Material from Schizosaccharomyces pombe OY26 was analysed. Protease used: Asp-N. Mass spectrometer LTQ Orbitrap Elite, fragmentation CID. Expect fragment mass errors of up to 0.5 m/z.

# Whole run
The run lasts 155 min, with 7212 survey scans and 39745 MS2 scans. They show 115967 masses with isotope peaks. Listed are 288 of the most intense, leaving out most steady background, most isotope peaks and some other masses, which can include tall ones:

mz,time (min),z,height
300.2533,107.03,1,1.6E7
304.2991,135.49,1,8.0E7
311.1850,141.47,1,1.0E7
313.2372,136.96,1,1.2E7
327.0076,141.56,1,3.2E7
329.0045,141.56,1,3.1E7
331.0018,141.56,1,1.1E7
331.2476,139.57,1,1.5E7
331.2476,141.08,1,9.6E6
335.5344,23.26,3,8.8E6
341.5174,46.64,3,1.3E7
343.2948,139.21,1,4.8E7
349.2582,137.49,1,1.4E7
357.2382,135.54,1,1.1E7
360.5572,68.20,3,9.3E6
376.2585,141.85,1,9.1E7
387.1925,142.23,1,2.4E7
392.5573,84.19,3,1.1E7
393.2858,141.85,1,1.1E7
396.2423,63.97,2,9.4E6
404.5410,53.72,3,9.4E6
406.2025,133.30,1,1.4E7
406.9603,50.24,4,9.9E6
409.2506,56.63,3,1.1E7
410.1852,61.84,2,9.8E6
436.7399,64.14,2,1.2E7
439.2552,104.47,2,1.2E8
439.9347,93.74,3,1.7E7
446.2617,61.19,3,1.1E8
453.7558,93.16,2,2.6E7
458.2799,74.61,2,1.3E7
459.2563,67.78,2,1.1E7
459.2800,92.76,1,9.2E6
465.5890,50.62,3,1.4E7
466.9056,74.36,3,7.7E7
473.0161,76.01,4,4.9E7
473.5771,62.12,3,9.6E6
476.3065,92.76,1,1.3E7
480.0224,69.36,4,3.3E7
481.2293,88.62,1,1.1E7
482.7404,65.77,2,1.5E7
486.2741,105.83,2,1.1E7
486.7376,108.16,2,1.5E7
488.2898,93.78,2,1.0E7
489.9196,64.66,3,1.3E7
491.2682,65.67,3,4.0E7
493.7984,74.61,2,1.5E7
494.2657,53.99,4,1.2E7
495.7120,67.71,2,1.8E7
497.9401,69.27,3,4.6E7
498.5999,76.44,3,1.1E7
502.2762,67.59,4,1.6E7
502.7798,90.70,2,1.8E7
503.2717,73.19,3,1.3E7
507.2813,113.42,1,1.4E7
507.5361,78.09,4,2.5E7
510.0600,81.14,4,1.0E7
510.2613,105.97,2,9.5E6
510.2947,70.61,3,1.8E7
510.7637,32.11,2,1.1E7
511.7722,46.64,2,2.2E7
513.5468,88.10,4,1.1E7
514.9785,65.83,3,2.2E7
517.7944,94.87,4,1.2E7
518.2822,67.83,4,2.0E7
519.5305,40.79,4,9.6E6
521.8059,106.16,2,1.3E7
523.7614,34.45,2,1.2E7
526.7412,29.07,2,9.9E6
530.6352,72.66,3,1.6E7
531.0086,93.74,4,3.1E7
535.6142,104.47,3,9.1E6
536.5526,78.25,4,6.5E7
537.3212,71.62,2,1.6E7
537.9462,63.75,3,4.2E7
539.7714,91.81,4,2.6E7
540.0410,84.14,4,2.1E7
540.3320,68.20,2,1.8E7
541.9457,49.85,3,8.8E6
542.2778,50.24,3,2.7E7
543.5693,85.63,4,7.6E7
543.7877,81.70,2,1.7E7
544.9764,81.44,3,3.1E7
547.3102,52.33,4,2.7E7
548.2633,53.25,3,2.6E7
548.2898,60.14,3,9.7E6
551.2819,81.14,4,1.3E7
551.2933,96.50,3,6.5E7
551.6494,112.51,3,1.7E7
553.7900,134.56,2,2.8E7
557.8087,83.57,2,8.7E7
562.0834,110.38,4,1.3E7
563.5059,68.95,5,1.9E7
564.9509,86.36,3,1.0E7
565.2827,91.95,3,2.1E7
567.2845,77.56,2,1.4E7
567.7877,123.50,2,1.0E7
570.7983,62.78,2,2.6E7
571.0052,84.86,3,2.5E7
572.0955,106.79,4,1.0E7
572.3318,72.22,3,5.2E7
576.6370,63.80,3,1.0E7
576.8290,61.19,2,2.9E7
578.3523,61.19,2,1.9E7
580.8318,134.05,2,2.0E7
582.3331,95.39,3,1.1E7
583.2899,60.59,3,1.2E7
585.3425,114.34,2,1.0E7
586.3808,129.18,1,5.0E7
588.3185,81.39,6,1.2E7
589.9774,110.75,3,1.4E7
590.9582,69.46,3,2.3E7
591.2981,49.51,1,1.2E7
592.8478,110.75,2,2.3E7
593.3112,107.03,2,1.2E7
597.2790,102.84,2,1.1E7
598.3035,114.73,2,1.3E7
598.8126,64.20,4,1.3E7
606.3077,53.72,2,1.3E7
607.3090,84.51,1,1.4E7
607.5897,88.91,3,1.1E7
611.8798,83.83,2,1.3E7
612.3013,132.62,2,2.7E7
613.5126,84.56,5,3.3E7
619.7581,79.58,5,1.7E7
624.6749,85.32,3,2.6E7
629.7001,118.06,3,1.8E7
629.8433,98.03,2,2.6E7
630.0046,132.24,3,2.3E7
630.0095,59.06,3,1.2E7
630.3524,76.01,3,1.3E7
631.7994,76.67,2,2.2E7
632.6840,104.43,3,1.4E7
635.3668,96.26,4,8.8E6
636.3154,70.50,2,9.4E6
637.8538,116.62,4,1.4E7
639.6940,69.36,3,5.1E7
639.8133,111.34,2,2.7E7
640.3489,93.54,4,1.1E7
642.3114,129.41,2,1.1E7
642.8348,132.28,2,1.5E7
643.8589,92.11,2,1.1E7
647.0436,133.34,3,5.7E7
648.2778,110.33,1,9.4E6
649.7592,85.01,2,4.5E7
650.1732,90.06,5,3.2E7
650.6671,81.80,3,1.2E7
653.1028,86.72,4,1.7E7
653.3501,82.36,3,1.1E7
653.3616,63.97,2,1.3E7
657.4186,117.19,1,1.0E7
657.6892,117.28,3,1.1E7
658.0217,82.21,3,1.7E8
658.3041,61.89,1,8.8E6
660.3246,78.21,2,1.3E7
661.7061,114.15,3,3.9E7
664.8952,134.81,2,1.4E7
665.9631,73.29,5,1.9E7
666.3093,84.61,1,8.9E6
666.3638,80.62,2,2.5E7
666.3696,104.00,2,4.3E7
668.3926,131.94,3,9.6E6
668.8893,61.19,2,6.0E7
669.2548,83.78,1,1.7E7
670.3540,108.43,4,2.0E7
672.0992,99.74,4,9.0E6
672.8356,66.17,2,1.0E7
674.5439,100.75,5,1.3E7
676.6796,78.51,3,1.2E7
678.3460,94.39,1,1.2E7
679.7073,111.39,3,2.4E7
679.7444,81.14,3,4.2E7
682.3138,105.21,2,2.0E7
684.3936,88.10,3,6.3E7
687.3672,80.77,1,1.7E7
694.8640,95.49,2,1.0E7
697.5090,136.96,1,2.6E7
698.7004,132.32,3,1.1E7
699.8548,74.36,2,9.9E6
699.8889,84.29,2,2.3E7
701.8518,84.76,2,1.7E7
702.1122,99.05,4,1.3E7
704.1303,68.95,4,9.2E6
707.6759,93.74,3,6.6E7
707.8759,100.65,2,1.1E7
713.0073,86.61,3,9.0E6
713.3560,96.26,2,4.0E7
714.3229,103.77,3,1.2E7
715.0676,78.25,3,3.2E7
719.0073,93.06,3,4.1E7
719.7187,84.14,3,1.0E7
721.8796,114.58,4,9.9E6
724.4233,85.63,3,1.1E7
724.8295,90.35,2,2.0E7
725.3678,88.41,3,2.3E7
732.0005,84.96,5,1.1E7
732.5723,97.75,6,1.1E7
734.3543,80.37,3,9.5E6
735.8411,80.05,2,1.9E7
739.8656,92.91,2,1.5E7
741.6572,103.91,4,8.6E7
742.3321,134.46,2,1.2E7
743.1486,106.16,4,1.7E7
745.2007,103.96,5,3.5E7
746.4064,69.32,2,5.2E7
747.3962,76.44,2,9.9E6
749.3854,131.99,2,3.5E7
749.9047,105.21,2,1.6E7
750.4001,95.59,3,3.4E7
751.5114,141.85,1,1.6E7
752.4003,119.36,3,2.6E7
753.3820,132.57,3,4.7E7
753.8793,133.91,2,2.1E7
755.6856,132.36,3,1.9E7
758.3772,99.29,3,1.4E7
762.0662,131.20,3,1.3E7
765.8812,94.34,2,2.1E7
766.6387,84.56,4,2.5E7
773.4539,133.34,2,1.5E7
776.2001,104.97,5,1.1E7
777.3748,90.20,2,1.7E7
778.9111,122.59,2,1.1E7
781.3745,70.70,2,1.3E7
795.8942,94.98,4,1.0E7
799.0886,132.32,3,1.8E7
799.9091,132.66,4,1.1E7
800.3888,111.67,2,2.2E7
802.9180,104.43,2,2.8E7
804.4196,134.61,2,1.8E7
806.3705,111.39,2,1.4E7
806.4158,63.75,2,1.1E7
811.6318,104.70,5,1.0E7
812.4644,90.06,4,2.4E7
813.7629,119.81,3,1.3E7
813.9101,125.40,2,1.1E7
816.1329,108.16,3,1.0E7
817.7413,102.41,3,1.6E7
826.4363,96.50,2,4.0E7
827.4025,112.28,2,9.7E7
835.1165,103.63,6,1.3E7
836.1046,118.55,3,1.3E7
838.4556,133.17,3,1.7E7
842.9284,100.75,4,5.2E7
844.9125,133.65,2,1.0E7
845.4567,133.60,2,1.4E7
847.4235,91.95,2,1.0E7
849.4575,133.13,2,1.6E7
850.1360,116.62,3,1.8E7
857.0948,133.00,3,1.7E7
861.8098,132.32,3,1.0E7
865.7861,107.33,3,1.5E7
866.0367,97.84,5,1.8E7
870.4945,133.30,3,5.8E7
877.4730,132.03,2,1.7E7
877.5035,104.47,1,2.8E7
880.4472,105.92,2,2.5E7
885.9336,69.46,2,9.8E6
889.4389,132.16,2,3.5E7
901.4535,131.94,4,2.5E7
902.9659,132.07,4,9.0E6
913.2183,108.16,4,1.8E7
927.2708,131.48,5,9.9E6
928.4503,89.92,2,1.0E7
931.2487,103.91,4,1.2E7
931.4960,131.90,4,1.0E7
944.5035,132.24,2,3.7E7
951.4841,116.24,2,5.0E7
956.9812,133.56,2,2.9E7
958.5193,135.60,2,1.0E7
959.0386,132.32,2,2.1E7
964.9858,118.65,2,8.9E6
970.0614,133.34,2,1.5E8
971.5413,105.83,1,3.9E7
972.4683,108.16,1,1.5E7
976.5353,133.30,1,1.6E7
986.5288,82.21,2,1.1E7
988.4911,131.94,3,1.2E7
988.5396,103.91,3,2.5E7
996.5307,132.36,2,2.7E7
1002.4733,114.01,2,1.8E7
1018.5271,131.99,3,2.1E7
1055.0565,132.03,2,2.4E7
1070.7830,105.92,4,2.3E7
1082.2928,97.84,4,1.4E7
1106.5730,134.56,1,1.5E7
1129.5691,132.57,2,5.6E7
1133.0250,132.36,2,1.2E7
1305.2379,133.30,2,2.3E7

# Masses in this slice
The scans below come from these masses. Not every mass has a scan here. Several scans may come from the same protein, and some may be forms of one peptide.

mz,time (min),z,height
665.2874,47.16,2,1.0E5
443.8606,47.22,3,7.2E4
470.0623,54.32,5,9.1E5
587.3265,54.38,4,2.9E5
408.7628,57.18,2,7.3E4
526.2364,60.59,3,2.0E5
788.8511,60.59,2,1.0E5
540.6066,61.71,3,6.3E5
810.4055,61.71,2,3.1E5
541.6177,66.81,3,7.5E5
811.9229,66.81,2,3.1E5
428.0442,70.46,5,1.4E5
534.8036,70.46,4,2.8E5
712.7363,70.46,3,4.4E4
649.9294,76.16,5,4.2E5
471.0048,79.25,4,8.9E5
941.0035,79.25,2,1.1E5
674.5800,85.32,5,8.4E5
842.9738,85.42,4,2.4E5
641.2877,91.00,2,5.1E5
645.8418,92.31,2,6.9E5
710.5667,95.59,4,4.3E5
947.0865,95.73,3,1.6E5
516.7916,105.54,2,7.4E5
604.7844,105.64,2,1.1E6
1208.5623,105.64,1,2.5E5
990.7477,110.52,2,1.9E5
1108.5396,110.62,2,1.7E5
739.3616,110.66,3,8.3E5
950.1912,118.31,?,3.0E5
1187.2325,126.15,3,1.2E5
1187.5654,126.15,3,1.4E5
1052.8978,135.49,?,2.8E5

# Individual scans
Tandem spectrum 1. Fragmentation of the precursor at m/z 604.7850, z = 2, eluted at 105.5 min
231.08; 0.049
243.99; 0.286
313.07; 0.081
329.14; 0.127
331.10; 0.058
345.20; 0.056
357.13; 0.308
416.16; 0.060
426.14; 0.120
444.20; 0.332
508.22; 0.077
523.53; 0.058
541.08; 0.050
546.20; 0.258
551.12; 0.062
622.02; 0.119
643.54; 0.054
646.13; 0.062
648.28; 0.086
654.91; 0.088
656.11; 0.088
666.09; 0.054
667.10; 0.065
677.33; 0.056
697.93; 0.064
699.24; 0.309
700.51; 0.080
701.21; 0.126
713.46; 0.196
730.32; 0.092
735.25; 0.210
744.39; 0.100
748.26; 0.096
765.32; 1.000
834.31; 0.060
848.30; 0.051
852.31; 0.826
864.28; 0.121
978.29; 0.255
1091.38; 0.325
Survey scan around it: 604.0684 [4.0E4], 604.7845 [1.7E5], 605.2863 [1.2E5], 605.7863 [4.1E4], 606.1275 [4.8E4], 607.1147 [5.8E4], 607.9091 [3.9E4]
Call: DGAISPC[+57.0215]YNLV, firm
Fragment matches:
* 231.08 = y2
* 243.99 = b3
* 329.14 = a4
* 345.20 = y3
* 357.13 = b4
* 416.16 = a5
* 426.14 = b5-H2O
* 444.20 = b5
* 508.22 = y4
* 541.08 = b6
* 701.21 = b7
* 748.26 = y6-NH3
* 765.32 = y6
* 834.31 = y7-H2O
* 852.31 = y7
* 864.28 = b8
* 978.29 = b9
* 1091.38 = b10

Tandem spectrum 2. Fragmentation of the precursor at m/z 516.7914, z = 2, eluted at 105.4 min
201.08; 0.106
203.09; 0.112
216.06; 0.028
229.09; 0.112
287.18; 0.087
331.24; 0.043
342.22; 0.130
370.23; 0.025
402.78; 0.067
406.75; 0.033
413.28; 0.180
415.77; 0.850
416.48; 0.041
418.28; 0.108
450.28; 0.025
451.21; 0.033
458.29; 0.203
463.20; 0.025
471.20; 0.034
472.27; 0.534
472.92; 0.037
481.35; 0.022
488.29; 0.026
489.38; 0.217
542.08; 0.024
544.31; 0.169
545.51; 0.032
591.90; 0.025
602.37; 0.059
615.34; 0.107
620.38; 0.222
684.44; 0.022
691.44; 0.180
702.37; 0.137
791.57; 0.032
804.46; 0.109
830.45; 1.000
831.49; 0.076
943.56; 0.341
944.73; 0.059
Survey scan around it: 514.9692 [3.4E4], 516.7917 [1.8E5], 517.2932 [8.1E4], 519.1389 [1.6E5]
Call: DILAMASKLA, firm
Fragment matches:
* 201.08 = a2
* 203.09 = y2
* 229.09 = b2
* 331.24 = y3
* 342.22 = b3
* 402.78 = y8 2+
* 413.28 = b4
* 415.77 = b8 2+
* 418.28 = y4
* 450.28 = y9-H2O 2+
* 472.27 = b9 2+ or y5-NH3
* 489.38 = y5
* 544.31 = b5
* 602.37 = y6-H2O
* 615.34 = b6
* 620.38 = y6
* 684.44 = b7-H2O
* 691.44 = y7
* 702.37 = b7
* 804.46 = y8
* 830.45 = b8
* 831.49 = b8 iso1
* 943.56 = b9
* 944.73 = b9 iso1

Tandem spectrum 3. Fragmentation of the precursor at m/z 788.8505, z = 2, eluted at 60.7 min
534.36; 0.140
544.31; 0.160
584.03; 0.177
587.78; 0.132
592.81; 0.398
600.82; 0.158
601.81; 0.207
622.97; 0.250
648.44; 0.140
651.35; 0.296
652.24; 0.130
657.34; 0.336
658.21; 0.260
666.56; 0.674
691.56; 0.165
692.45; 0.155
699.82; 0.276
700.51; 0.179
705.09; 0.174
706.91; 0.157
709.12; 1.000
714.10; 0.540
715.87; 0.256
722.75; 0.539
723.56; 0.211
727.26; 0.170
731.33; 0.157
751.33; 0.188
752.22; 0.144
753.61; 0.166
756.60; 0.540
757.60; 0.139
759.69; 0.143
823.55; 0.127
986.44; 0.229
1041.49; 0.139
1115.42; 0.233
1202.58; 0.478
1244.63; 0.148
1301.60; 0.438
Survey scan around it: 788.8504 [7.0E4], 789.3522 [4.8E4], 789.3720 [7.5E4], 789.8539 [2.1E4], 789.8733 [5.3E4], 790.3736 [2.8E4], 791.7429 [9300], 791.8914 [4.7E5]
Call: DEYKRMYEESIN, firm
Fragment matches:
* 622.97 = b9 2+
* 666.56 = b10 2+ or y10 2+
* 731.33 = y11 2+
* 823.55 = b6
* 986.44 = b7
* 1041.49 = y8
* 1115.42 = b8
* 1244.63 = b9

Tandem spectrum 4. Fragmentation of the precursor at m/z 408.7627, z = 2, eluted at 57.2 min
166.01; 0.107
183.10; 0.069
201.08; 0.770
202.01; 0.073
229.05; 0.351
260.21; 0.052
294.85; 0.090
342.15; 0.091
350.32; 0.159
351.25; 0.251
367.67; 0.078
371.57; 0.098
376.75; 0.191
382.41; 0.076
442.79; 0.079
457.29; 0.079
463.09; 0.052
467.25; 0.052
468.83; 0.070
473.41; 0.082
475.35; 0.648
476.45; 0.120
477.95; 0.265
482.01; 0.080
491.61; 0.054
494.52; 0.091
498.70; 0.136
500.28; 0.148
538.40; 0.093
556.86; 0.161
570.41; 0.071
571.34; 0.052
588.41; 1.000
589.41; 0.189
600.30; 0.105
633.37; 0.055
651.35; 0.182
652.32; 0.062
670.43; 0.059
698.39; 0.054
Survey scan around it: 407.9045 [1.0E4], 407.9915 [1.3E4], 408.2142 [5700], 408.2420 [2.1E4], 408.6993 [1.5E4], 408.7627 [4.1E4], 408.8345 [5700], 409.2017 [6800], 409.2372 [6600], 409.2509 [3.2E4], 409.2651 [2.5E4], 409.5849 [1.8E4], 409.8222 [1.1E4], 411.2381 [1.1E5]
Call: DLLSKIK, good
Fragment matches:
* 201.08 = a2
* 229.05 = b2
* 260.21 = y2
* 294.85 = y5 2+
* 342.15 = b3
* 351.25 = y6 2+
* 457.29 = y4-H2O
* 475.35 = y4
* 476.45 = y4 iso1
* 570.41 = y5-H2O
* 588.41 = y5
* 589.41 = y5 iso1
* 670.43 = b6

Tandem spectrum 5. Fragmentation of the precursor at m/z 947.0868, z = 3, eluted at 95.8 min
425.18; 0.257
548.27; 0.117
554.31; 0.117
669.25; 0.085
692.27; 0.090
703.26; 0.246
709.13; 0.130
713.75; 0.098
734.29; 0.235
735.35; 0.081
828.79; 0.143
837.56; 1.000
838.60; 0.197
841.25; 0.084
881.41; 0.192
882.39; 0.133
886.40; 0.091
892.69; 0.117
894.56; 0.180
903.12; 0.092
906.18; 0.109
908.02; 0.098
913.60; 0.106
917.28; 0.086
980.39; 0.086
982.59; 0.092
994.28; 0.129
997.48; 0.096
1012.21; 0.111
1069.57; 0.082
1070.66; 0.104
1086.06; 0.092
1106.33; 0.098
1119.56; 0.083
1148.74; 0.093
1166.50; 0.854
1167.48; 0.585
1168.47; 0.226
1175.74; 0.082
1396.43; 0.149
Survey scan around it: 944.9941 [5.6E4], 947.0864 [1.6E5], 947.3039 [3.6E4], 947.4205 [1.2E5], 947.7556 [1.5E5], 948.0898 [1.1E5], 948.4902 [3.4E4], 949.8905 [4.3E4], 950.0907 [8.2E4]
Call: DEYKRMYEESINDPSTFWGNMAR, good
Fragment matches:
* 548.27 = y5
* 692.27 = b5
* 734.29 = y6
* 735.35 = y6 iso1
* 837.56 = b13 2+
* 881.41 = y7
* 882.39 = y7 iso1
* 980.39 = b16 2+
* 982.59 = y8
* 1069.57 = y9
* 1166.50 = y10
* 1167.48 = y10 iso1

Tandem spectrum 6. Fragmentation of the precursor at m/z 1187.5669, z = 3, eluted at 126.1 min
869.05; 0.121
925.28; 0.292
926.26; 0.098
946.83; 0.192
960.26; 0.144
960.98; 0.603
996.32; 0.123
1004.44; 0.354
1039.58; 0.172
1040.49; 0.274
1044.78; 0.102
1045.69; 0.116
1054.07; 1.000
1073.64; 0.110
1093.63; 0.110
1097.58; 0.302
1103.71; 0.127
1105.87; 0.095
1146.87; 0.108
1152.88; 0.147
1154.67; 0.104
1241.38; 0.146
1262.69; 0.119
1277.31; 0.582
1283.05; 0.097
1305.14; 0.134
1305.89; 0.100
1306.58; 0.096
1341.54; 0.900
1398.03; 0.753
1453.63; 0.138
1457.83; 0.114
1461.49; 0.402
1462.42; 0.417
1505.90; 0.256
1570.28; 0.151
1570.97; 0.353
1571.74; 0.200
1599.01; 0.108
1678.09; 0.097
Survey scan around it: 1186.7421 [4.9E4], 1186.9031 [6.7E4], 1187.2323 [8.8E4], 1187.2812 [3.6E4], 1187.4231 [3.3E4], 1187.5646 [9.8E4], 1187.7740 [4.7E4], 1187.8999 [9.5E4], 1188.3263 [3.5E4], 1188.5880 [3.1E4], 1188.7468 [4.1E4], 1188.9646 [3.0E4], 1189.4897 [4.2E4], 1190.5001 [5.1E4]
Call: DEPN[+0.9840]QGRYITYRELLASVSQC[+57.0215]AGALQSMGVGMG with an M+1 precursor, fair; alternatively DEPNQ[+0.9840]GRYITYRELLASVSQC[+57.0215]AGALQSMGVGMG with an M+1 precursor, speculative
Fragment matches under the best match:
* 869.05 = b14 2+
* 960.98 = b16 2+
* 1004.44 = b17 2+
* 1054.07 = b18 2+
* 1073.64 = y30 3+
* 1097.58 = b19 2+
* 1277.31 = b22 2+
* 1341.54 = b24 2+
* 1398.03 = b25 2+
* 1453.63 = y15
* 1461.49 = b26 2+
* 1570.97 = b28 2+

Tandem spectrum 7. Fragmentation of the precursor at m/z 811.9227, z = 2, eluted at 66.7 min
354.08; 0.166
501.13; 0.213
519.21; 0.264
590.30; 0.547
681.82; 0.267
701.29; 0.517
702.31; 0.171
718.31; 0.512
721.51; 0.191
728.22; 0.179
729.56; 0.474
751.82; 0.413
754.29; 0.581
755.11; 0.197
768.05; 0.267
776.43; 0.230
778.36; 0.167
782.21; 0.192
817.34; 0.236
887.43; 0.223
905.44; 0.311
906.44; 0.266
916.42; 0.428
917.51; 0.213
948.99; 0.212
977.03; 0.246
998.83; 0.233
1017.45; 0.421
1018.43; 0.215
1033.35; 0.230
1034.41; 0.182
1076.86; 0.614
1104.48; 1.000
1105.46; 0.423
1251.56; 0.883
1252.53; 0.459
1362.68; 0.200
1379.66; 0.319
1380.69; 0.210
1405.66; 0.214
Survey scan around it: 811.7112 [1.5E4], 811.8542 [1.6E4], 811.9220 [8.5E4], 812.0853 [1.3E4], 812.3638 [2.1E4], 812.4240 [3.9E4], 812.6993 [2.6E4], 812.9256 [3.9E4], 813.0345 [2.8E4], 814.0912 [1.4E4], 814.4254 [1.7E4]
Call: DKQFSTVVQGSIDKA, firm
Fragment matches:
* 354.08 = b3-H2O
* 501.13 = b4-H2O
* 519.21 = b4
* 590.30 = y6
* 701.29 = y7-NH3
* 702.31 = y7-NH3 iso1
* 718.31 = y7
* 754.29 = y14 2+
* 778.36 = a7
* 817.34 = y8
* 887.43 = b8-H2O
* 905.44 = b8
* 916.42 = y9
* 917.51 = y9 iso1
* 1017.45 = y10
* 1018.43 = y10 iso1
* 1033.35 = b9
* 1034.41 = b9 iso1
* 1104.48 = y11
* 1105.46 = y11 iso1
* 1251.56 = y12
* 1252.53 = y12 iso1
* 1362.68 = y13-NH3
* 1379.66 = y13
* 1380.69 = y13 iso1
* 1405.66 = b13

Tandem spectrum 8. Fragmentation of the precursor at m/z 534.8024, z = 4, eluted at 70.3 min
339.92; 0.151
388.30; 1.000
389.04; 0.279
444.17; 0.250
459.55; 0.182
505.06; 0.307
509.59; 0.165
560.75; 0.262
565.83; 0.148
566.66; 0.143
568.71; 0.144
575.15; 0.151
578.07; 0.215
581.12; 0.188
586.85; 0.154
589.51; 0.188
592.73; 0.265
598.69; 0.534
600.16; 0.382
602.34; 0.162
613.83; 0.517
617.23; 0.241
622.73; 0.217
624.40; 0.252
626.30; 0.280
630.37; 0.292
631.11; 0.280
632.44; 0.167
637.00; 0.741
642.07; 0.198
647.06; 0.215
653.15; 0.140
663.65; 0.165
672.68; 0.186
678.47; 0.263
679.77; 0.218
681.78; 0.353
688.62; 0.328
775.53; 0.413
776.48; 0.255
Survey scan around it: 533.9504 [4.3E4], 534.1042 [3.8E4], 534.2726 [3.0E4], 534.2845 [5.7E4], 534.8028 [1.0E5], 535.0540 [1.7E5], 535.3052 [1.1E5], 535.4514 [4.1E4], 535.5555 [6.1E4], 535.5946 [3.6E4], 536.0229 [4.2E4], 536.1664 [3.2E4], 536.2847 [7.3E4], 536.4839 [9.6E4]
Call: TKNPVDHTLIIEPPVRLHG, firm
Fragment matches:
* 339.92 = y6 2+ or y9 3+
* 388.30 = y7 2+
* 509.59 = y9 2+
* 565.83 = y10 2+
* 598.69 = y16 3+
* 622.73 = y11 2+
* 678.47 = y6
* 681.78 = b12 2+
* 775.53 = y7
* 776.48 = y7 iso1

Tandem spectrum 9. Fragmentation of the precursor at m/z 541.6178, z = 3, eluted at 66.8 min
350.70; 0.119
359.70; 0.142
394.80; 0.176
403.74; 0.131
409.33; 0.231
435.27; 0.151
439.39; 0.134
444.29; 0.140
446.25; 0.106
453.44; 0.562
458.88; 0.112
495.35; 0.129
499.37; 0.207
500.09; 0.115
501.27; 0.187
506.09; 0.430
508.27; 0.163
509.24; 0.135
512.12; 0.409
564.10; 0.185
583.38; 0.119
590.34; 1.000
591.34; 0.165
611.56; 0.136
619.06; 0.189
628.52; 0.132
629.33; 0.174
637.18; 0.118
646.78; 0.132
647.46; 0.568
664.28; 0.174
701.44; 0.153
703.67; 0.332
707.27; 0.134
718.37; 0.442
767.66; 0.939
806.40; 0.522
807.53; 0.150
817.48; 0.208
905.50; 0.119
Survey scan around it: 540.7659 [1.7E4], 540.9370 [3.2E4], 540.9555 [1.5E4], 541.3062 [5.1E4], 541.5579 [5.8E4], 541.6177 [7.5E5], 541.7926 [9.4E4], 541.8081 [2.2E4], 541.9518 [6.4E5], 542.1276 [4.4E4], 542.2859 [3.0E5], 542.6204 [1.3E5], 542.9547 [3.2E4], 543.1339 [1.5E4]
Same neutral mass as scan 7, at another charge and at about the same time. Recurring here: that scan's b8, y6, y7 and y8.
Call: DKQFSTVVQGSIDKA, firm
Fragment matches:
* 359.70 = y7 2+
* 403.74 = b7 2+
* 409.33 = y8 2+
* 446.25 = y4
* 453.44 = b8 2+
* 458.88 = y9 2+
* 501.27 = b4-H2O
* 512.12 = b14 3+
* 590.34 = y6
* 591.34 = y6 iso1
* 703.67 = b13 2+
* 707.27 = b6
* 718.37 = y7
* 767.66 = b14 2+
* 806.40 = b7
* 807.53 = b7 iso1
* 817.48 = y8
* 905.50 = b8

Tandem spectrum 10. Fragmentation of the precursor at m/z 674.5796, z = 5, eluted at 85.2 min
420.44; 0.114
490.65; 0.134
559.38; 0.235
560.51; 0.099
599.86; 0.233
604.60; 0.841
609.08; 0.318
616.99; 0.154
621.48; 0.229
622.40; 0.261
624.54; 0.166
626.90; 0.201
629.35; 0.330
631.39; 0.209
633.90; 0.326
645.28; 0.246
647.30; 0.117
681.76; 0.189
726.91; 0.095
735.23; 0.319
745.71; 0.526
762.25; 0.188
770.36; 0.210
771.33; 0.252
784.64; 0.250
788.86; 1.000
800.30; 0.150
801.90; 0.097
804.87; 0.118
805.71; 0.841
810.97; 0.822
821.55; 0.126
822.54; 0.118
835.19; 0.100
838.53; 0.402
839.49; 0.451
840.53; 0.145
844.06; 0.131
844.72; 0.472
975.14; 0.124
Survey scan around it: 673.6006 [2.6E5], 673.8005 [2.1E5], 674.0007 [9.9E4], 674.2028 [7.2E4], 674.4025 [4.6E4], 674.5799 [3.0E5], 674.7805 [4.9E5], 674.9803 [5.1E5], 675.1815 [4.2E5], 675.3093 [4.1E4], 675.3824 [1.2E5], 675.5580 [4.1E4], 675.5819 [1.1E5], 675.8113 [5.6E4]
Call: TKNPVDHTLIIEPPVRLHGDPTVPKPNIASL, tentative
Fragment matches:
* 420.44 = y8 2+
* 604.60 = b16 3+
* 616.99 = b11 2+
* 788.86 = y22 3+
* 821.55 = y8-H2O
* 839.49 = y8
* 840.53 = y8 iso1

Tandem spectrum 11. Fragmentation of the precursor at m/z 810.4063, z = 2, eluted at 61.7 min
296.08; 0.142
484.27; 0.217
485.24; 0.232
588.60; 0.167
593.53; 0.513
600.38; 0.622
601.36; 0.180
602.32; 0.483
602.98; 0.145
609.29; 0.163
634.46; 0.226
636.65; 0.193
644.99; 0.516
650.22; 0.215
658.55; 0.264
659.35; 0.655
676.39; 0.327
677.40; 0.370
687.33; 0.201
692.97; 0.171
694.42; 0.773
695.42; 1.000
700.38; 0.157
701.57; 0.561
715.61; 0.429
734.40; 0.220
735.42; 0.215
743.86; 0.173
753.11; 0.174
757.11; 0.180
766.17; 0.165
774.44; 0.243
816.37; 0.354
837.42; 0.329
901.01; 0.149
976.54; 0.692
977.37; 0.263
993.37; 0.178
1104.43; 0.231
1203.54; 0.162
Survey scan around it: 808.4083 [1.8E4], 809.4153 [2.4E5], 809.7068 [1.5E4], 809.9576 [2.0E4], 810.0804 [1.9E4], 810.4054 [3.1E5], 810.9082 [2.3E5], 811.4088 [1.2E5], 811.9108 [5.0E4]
Call: DRVNDSEC[+57.0215]KVIITA, firm
Fragment matches:
* 485.24 = b4
* 600.38 = b5
* 601.36 = b5 iso1
* 602.32 = b10 2+
* 687.33 = b6
* 715.61 = b12 2+
* 743.86 = y13-H2O 2+
* 753.11 = y13 2+
* 816.37 = b7
* 976.54 = b8
* 977.37 = b8 iso1
* 1104.43 = b9
* 1203.54 = b10

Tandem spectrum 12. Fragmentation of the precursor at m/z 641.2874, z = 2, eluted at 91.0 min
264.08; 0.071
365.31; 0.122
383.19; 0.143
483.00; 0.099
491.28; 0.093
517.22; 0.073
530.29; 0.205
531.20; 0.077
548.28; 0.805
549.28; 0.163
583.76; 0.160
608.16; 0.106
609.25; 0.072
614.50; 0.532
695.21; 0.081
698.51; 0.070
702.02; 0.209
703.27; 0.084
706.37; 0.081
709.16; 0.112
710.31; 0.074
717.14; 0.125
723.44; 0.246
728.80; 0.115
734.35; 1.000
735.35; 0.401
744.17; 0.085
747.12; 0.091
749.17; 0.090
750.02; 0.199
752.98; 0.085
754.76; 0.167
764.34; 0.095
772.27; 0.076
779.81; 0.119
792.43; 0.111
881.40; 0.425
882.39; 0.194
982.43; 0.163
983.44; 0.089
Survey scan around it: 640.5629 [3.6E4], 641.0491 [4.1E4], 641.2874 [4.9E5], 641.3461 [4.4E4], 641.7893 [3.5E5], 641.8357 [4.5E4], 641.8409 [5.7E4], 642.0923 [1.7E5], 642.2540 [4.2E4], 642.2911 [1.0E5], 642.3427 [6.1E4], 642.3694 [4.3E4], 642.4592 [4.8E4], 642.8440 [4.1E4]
Against scan 5, the neutral mass is about 1557.68 Da lighter. The peaks in common include that scan's y5, y6, y7 and y8.
Call: DPSTFWGNMAR, firm
Fragment matches:
* 383.19 = b4-H2O
* 491.28 = y4
* 530.29 = b5-H2O
* 548.28 = y5
* 549.28 = y5 iso1
* 583.76 = y10 2+
* 706.37 = a6
* 734.35 = y6
* 735.35 = y6 iso1
* 881.40 = y7
* 882.39 = y7 iso1
* 982.43 = y8
* 983.44 = y8 iso1

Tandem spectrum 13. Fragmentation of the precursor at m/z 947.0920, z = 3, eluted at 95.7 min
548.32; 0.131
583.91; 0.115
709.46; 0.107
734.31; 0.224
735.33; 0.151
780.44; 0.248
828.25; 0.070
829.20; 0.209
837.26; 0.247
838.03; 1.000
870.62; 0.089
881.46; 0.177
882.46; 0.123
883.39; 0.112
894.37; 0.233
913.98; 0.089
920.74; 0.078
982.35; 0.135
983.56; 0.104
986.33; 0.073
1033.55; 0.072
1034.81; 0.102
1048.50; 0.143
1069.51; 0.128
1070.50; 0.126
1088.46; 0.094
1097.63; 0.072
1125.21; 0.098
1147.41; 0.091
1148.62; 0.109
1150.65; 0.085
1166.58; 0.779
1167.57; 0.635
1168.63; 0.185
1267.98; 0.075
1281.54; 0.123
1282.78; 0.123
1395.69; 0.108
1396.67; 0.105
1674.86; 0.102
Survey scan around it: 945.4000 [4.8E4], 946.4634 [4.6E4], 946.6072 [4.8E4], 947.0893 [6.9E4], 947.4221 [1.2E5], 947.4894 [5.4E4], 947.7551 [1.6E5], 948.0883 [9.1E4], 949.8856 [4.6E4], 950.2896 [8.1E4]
The same precursor as scan 5 and at about the same time. Shared peaks include scan 5's b13 2+, y5, y6, y7, y8, y9 and y10.
Call: DEYKRMYEESINDPSTFWGNMAR, good
Fragment matches:
* 548.32 = y5
* 583.91 = y10 2+
* 734.31 = y6
* 828.25 = b13-H2O 2+
* 837.26 = b13 2+
* 881.46 = y7
* 882.46 = y7 iso1
* 982.35 = y8
* 986.33 = b7
* 1069.51 = y9
* 1097.63 = b8-H2O
* 1148.62 = y10-H2O
* 1166.58 = y10
* 1167.57 = y10 iso1
* 1281.54 = y11
* 1395.69 = y12
* 1396.67 = y12 iso1

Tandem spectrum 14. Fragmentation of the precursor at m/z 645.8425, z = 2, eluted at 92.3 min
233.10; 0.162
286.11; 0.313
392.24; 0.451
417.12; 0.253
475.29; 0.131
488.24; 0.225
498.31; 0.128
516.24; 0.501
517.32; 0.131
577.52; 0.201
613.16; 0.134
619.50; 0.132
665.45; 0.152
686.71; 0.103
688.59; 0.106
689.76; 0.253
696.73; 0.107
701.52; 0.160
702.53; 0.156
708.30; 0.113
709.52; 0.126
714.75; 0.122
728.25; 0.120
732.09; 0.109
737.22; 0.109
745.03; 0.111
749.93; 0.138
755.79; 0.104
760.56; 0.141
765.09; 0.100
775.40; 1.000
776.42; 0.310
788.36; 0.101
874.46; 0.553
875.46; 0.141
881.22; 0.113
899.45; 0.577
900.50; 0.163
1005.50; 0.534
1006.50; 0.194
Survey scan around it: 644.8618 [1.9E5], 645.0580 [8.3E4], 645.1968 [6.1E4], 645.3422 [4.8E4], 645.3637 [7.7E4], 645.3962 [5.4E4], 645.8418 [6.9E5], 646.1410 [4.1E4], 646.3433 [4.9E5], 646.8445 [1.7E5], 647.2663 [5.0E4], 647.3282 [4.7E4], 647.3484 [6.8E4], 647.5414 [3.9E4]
Call: DGIMVKPGTPYL, good
Fragment matches:
* 286.11 = b3
* 392.24 = y3
* 417.12 = b4
* 475.29 = y4-H2O
* 488.24 = a5
* 516.24 = b5
* 517.32 = b5 iso1
* 775.40 = y7
* 776.42 = y7 iso1
* 874.46 = y8
* 875.46 = y8 iso1
* 899.45 = b9
* 900.50 = b9 iso1
* 1005.50 = y9
* 1006.50 = y9 iso1

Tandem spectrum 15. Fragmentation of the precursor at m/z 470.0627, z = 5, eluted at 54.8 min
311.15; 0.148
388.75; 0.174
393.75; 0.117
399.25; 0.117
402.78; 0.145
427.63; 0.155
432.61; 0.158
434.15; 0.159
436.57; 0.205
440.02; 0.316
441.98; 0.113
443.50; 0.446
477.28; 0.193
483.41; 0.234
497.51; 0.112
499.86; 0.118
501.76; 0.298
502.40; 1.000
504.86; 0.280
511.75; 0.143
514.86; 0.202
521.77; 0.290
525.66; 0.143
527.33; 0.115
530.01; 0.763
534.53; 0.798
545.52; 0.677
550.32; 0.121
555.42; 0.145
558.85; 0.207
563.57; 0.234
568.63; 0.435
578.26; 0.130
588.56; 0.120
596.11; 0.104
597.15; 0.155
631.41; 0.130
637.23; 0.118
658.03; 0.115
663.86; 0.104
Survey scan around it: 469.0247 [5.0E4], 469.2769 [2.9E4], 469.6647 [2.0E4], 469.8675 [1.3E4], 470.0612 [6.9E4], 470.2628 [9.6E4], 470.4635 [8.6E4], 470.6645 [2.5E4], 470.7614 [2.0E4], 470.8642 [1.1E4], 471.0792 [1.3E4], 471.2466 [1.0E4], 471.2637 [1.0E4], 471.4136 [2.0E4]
Call: DPKVVEHIIHAVHYAHQKKP, good
Fragment matches:
* 637.23 = y5

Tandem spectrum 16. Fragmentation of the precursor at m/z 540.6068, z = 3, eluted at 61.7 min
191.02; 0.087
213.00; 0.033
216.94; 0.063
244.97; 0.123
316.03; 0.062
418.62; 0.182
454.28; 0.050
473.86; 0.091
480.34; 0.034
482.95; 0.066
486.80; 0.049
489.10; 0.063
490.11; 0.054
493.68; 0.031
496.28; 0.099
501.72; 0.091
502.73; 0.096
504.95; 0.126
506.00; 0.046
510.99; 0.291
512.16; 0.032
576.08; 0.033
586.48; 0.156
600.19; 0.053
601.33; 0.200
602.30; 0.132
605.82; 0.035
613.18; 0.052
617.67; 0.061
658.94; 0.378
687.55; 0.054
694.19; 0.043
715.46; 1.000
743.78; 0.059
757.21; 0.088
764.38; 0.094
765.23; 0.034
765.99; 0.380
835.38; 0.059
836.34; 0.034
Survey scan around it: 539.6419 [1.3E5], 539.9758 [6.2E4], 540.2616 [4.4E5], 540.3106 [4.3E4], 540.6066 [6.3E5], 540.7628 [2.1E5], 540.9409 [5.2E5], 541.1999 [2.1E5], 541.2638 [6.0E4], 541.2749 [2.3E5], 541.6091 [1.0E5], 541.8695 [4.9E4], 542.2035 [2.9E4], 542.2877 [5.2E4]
Call: DRVNDSEC[+57.0215]KVIITA, firm
Fragment matches:
* 191.02 = y2
* 501.72 = y9-H2O 2+
* 510.99 = y9 2+
* 600.19 = b5
* 658.94 = b11 2+
* 715.46 = b12 2+
* 765.99 = b13 2+

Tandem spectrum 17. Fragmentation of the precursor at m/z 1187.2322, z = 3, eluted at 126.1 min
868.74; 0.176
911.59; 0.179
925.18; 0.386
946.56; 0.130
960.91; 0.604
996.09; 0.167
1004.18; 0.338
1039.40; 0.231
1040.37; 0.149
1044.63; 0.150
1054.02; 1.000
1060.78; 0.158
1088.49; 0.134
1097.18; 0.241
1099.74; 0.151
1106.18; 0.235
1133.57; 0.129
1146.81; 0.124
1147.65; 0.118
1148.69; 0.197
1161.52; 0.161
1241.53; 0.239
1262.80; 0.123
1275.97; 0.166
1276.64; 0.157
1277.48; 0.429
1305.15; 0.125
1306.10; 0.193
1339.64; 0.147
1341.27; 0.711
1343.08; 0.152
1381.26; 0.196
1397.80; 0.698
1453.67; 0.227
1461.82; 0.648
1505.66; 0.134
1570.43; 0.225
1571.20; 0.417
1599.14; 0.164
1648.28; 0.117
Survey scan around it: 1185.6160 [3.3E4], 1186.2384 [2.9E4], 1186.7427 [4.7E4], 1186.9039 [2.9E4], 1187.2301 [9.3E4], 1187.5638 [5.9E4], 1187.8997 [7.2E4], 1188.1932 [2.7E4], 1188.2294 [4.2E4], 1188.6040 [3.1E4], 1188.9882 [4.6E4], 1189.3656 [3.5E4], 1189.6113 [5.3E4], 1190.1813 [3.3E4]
Call: DEPNQGRYITYRELLASVSQC[+57.0215]AGALQSMGVGMG with an M+1 precursor, tentative; alternatively DEPN[+0.9840]QGRYITYRELLASVSQC[+57.0215]AGALQSMGVGMG, speculative; alternatively DEPNQ[+0.9840]GRYITYRELLASVSQC[+57.0215]AGALQSMGVGMG, speculative
Fragment matches under the best match:
* 868.74 = b14 2+
* 925.18 = b15 2+
* 960.91 = b16 2+
* 1004.18 = b17 2+
* 1044.63 = b18-H2O 2+
* 1054.02 = b18 2+
* 1097.18 = b19 2+
* 1148.69 = y32 3+
* 1161.52 = b20 2+
* 1241.53 = b21 2+
* 1276.64 = b22 2+
* 1305.15 = b23 2+
* 1453.67 = y15
* 1570.43 = b28 2+
* 1599.14 = b29 2+
* 1648.28 = b30 2+

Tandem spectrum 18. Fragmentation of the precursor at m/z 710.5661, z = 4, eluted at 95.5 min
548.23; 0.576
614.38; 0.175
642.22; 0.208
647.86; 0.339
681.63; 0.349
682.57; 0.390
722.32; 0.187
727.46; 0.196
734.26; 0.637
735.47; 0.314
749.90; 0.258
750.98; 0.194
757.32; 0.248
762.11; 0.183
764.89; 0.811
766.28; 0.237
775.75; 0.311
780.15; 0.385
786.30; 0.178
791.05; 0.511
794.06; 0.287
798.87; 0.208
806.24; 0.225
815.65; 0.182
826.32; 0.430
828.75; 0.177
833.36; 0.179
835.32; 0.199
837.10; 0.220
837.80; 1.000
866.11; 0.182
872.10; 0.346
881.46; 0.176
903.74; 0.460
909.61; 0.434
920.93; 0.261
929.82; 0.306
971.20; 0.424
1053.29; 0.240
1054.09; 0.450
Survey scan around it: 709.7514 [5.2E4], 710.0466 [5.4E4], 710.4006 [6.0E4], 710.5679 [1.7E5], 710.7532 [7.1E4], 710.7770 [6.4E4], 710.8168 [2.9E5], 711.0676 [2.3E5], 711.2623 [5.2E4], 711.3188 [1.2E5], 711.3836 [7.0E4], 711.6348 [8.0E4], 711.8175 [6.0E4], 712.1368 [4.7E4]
The same neutral mass as scan 5, in a different charge state and at about the same time. Recurring here: that scan's b13 2+, y5, y6 and y7.
Call: DEYKRMYEESINDPSTFWGNMAR, good
Fragment matches:
* 548.23 = y5
* 734.26 = y6
* 764.89 = b18 3+
* 780.15 = b12 2+
* 837.80 = b13 2+
* 881.46 = y7
* 929.82 = b15 2+

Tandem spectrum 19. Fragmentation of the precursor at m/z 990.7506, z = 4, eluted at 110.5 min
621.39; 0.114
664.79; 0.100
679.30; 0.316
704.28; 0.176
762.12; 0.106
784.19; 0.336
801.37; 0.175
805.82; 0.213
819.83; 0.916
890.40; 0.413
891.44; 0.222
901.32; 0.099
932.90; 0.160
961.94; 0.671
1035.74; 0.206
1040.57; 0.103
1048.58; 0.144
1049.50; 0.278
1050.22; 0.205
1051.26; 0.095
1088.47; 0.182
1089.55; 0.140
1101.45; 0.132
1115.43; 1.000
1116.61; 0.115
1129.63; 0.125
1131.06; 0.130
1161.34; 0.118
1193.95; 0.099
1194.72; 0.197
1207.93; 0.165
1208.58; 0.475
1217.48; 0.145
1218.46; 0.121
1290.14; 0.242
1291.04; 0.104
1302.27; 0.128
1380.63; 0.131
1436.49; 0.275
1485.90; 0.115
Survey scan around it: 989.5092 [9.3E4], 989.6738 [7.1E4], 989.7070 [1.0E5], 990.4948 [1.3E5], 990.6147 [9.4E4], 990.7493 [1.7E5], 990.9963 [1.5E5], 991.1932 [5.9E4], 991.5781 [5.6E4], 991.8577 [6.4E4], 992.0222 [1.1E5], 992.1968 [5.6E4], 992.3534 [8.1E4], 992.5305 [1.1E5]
Call: DRSSLRVLGSVGEPIAPESFMWYYEVVGEKRC[+57.0215]AVA with an M+2 precursor, good
Fragment matches:
* 679.30 = b13 2+
* 704.28 = y6
* 784.19 = b15 2+
* 805.82 = b22 3+
* 819.83 = b16 2+
* 890.40 = y8
* 891.44 = y8 iso1
* 932.90 = b18 2+
* 1040.57 = b20-H2O 2+
* 1049.50 = b20 2+
* 1088.47 = y10
* 1089.55 = y10 iso1
* 1115.43 = b21 2+
* 1161.34 = y19 2+
* 1208.58 = b22 2+
* 1217.48 = y11
* 1218.46 = y11 iso1
* 1290.14 = b23 2+ or b34 3+
* 1380.63 = y12

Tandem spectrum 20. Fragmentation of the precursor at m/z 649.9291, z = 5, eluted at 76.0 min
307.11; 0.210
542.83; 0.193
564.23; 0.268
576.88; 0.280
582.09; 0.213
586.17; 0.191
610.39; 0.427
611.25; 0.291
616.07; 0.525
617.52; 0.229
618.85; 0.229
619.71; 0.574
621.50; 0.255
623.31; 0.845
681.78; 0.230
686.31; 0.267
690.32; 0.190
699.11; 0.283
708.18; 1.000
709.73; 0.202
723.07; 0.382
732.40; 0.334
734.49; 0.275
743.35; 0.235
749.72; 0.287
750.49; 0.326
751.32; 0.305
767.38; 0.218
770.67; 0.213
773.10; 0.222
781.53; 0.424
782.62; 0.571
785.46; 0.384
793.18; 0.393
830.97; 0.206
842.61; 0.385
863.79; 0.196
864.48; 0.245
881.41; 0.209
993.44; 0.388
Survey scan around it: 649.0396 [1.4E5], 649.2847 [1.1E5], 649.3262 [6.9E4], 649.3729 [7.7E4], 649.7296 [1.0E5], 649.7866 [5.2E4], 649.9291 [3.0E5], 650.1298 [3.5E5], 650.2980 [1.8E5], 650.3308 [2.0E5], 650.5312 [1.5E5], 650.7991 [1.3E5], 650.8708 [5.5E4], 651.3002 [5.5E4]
Call: unassigned

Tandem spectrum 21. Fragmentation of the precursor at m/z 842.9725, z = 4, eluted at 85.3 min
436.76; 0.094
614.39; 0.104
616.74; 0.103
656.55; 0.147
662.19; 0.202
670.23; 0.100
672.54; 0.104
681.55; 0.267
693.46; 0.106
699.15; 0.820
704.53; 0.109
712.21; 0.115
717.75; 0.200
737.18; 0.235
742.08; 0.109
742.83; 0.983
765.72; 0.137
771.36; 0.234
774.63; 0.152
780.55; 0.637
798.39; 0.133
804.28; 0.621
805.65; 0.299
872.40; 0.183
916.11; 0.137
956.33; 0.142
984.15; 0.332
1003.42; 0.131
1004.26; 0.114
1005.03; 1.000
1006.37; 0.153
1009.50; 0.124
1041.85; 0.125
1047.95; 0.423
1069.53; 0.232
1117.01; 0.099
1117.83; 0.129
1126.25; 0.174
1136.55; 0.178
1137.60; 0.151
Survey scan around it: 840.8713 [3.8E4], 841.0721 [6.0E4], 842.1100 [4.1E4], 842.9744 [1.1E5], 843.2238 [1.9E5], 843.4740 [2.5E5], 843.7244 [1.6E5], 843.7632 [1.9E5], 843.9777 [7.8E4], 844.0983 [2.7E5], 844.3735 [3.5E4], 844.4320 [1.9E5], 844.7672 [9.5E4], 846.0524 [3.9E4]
Call: TKNPVDHTLIIEPPVRLHGDPTVPKPNIASL, good
Fragment matches:
* 614.39 = y6
* 616.74 = b11 2+
* 670.23 = y19 3+
* 681.55 = b12 2+
* 956.33 = y18 2+
* 1005.03 = y19 2+
* 1006.37 = b9
* 1069.53 = y20 2+
* 1136.55 = y11
* 1137.60 = y11 iso1

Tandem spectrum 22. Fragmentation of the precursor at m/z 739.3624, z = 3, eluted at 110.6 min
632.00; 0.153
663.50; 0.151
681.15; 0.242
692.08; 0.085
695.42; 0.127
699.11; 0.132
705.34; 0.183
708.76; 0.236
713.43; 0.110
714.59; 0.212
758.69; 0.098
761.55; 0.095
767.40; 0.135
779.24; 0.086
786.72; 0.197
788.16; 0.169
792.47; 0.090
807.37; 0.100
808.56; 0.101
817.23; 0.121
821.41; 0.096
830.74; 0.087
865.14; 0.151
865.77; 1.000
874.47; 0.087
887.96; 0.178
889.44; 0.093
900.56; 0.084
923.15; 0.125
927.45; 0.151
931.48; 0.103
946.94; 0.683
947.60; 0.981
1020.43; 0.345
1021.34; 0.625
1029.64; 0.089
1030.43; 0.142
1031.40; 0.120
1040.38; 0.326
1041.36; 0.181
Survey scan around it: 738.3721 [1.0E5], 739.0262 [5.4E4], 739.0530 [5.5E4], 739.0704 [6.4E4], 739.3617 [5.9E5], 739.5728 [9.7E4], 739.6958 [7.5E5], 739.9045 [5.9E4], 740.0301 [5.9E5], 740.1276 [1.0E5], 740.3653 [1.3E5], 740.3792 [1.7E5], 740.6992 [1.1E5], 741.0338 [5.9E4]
Call: DRYIDTYLKPYPGFYFTG, good
Fragment matches:
* 788.16 = y7
* 865.77 = b14 2+
* 927.45 = b7
* 946.94 = b15 2+
* 1020.43 = b16 2+
* 1040.38 = b8
* 1041.36 = b8 iso1

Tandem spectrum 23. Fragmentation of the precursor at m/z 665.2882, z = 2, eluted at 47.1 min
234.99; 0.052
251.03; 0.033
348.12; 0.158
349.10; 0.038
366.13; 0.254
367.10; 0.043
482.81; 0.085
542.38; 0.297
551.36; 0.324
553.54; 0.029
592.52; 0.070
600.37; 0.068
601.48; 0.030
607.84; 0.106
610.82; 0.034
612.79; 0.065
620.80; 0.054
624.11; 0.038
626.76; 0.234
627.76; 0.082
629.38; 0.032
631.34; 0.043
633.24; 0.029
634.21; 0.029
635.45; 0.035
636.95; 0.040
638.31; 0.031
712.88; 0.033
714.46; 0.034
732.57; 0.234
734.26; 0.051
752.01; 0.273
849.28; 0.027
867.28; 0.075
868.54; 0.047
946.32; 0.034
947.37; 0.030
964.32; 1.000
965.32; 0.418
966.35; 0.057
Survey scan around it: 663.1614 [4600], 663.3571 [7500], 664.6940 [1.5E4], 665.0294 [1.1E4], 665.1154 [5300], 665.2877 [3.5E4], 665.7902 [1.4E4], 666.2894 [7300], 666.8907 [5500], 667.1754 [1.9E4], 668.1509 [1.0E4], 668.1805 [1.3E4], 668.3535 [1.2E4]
Call: DLHPTDRMGC[+57.0215]AG, firm
Fragment matches:
* 348.12 = b3-H2O
* 366.13 = b3
* 367.10 = b3 iso1
* 482.81 = y9 2+
* 542.38 = y10-H2O 2+
* 551.36 = y10 2+
* 607.84 = y11 2+
* 633.24 = y6-H2O
* 634.21 = y6-NH3
* 849.28 = y8-H2O
* 867.28 = y8
* 946.32 = y9-H2O
* 964.32 = y9
* 965.32 = y9 iso1

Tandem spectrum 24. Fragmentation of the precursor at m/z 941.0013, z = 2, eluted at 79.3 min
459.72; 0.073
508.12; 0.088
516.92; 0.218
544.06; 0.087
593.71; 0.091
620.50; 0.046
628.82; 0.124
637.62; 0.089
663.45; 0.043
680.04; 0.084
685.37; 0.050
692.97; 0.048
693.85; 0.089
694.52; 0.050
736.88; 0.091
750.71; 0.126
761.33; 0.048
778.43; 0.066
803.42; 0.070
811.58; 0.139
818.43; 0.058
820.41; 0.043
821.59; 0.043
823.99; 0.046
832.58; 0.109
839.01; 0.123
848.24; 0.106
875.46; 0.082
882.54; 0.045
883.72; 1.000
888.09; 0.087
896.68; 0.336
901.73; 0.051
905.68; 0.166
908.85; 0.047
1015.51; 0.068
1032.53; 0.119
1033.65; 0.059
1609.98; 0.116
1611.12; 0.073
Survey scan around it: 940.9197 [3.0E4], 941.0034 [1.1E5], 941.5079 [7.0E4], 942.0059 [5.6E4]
Call: DRHAIARPDAVALIYEA, firm
Fragment matches:
* 516.92 = b9 2+
* 637.62 = b12 2+
* 736.88 = y14 2+
* 750.71 = b14 2+
* 778.43 = y7
* 803.42 = b7-NH3
* 820.41 = b7
* 883.72 = y16 2+
* 896.68 = b16 2+
* 1015.51 = b9-NH3
* 1032.53 = b9
* 1033.65 = b9 iso1
* 1609.98 = y15
* 1611.12 = y15 iso1

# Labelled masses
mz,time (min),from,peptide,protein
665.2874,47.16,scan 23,DLHPTDRMGC[+57.0215]AG,SPCC191.02c
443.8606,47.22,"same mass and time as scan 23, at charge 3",DLHPTDRMGC[+57.0215]AG,SPCC191.02c
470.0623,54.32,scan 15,DPKVVEHIIHAVHYAHQKKP,SPCC191.02c
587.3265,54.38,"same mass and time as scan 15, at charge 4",DPKVVEHIIHAVHYAHQKKP,SPCC191.02c
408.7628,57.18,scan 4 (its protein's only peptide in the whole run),DLLSKIK,SPAC13F5.05 (rests on one peptide)
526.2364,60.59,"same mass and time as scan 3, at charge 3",DEYKRMYEESIN,SPCC191.02c
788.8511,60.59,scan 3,DEYKRMYEESIN,SPCC191.02c
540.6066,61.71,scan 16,DRVNDSEC[+57.0215]KVIITA,SPCC191.02c
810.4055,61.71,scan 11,DRVNDSEC[+57.0215]KVIITA,SPCC191.02c
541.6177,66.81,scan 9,DKQFSTVVQGSIDKA,SPCC191.02c
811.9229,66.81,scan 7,DKQFSTVVQGSIDKA,SPCC191.02c
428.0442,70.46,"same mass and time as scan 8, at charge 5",TKNPVDHTLIIEPPVRLHG,SPCC191.02c
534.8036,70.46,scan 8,TKNPVDHTLIIEPPVRLHG,SPCC191.02c
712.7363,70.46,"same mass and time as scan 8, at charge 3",TKNPVDHTLIIEPPVRLHG,SPCC191.02c
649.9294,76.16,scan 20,unassigned,-
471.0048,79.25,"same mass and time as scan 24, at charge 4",DRHAIARPDAVALIYEA,SPCC191.02c
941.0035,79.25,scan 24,DRHAIARPDAVALIYEA,SPCC191.02c
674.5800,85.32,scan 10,TKNPVDHTLIIEPPVRLHGDPTVPKPNIASL (uncertain),"SPCC191.02c, if the peptide is right"
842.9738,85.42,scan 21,TKNPVDHTLIIEPPVRLHGDPTVPKPNIASL,SPCC191.02c
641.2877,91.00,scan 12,DPSTFWGNMAR,SPCC191.02c
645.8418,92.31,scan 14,DGIMVKPGTPYL,hem2
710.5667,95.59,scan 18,DEYKRMYEESINDPSTFWGNMAR,SPCC191.02c
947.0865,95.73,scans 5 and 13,DEYKRMYEESINDPSTFWGNMAR,SPCC191.02c
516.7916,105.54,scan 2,DILAMASKLA,hem2
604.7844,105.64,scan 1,DGAISPC[+57.0215]YNLV,SPCC191.02c
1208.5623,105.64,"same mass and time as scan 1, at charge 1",DGAISPC[+57.0215]YNLV,SPCC191.02c
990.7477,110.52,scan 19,DRSSLRVLGSVGEPIAPESFMWYYEVVGEKRC[+57.0215]AVA with an M+2 precursor,SPCC191.02c
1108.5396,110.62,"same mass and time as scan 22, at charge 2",DRYIDTYLKPYPGFYFTG,SPCC191.02c
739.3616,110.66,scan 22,DRYIDTYLKPYPGFYFTG,SPCC191.02c
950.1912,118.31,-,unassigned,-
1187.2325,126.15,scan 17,DEPNQGRYITYRELLASVSQC[+57.0215]AGALQSMGVGMG with an M+1 precursor (uncertain),SPCC191.02c
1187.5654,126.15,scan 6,DEPN[+0.9840]QGRYITYRELLASVSQC[+57.0215]AGALQSMGVGMG with an M+1 precursor (uncertain),SPCC191.02c
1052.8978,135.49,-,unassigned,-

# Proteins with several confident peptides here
- Scans 1, 3, 5, 6, 7, 8, 9, 11, 12, 13, 15, 16, 17, 18, 19, 21, 22, 23 and 24: 14 peptides of Probable acetyl-coenzyme A synthetase (SPCC191.02c, P78773). These scans cover residues 2-55, 61-75, 82-142, 183-196, 303-314, 384-418, 492-509 and 643-662 of its 662 residues. Scan 10 may belong here too.
- Scans 2 and 14: 2 peptides of Delta-aminolevulinic acid dehydratase (hem2, P78974). These scans cover residues 247-268 of its 329 residues.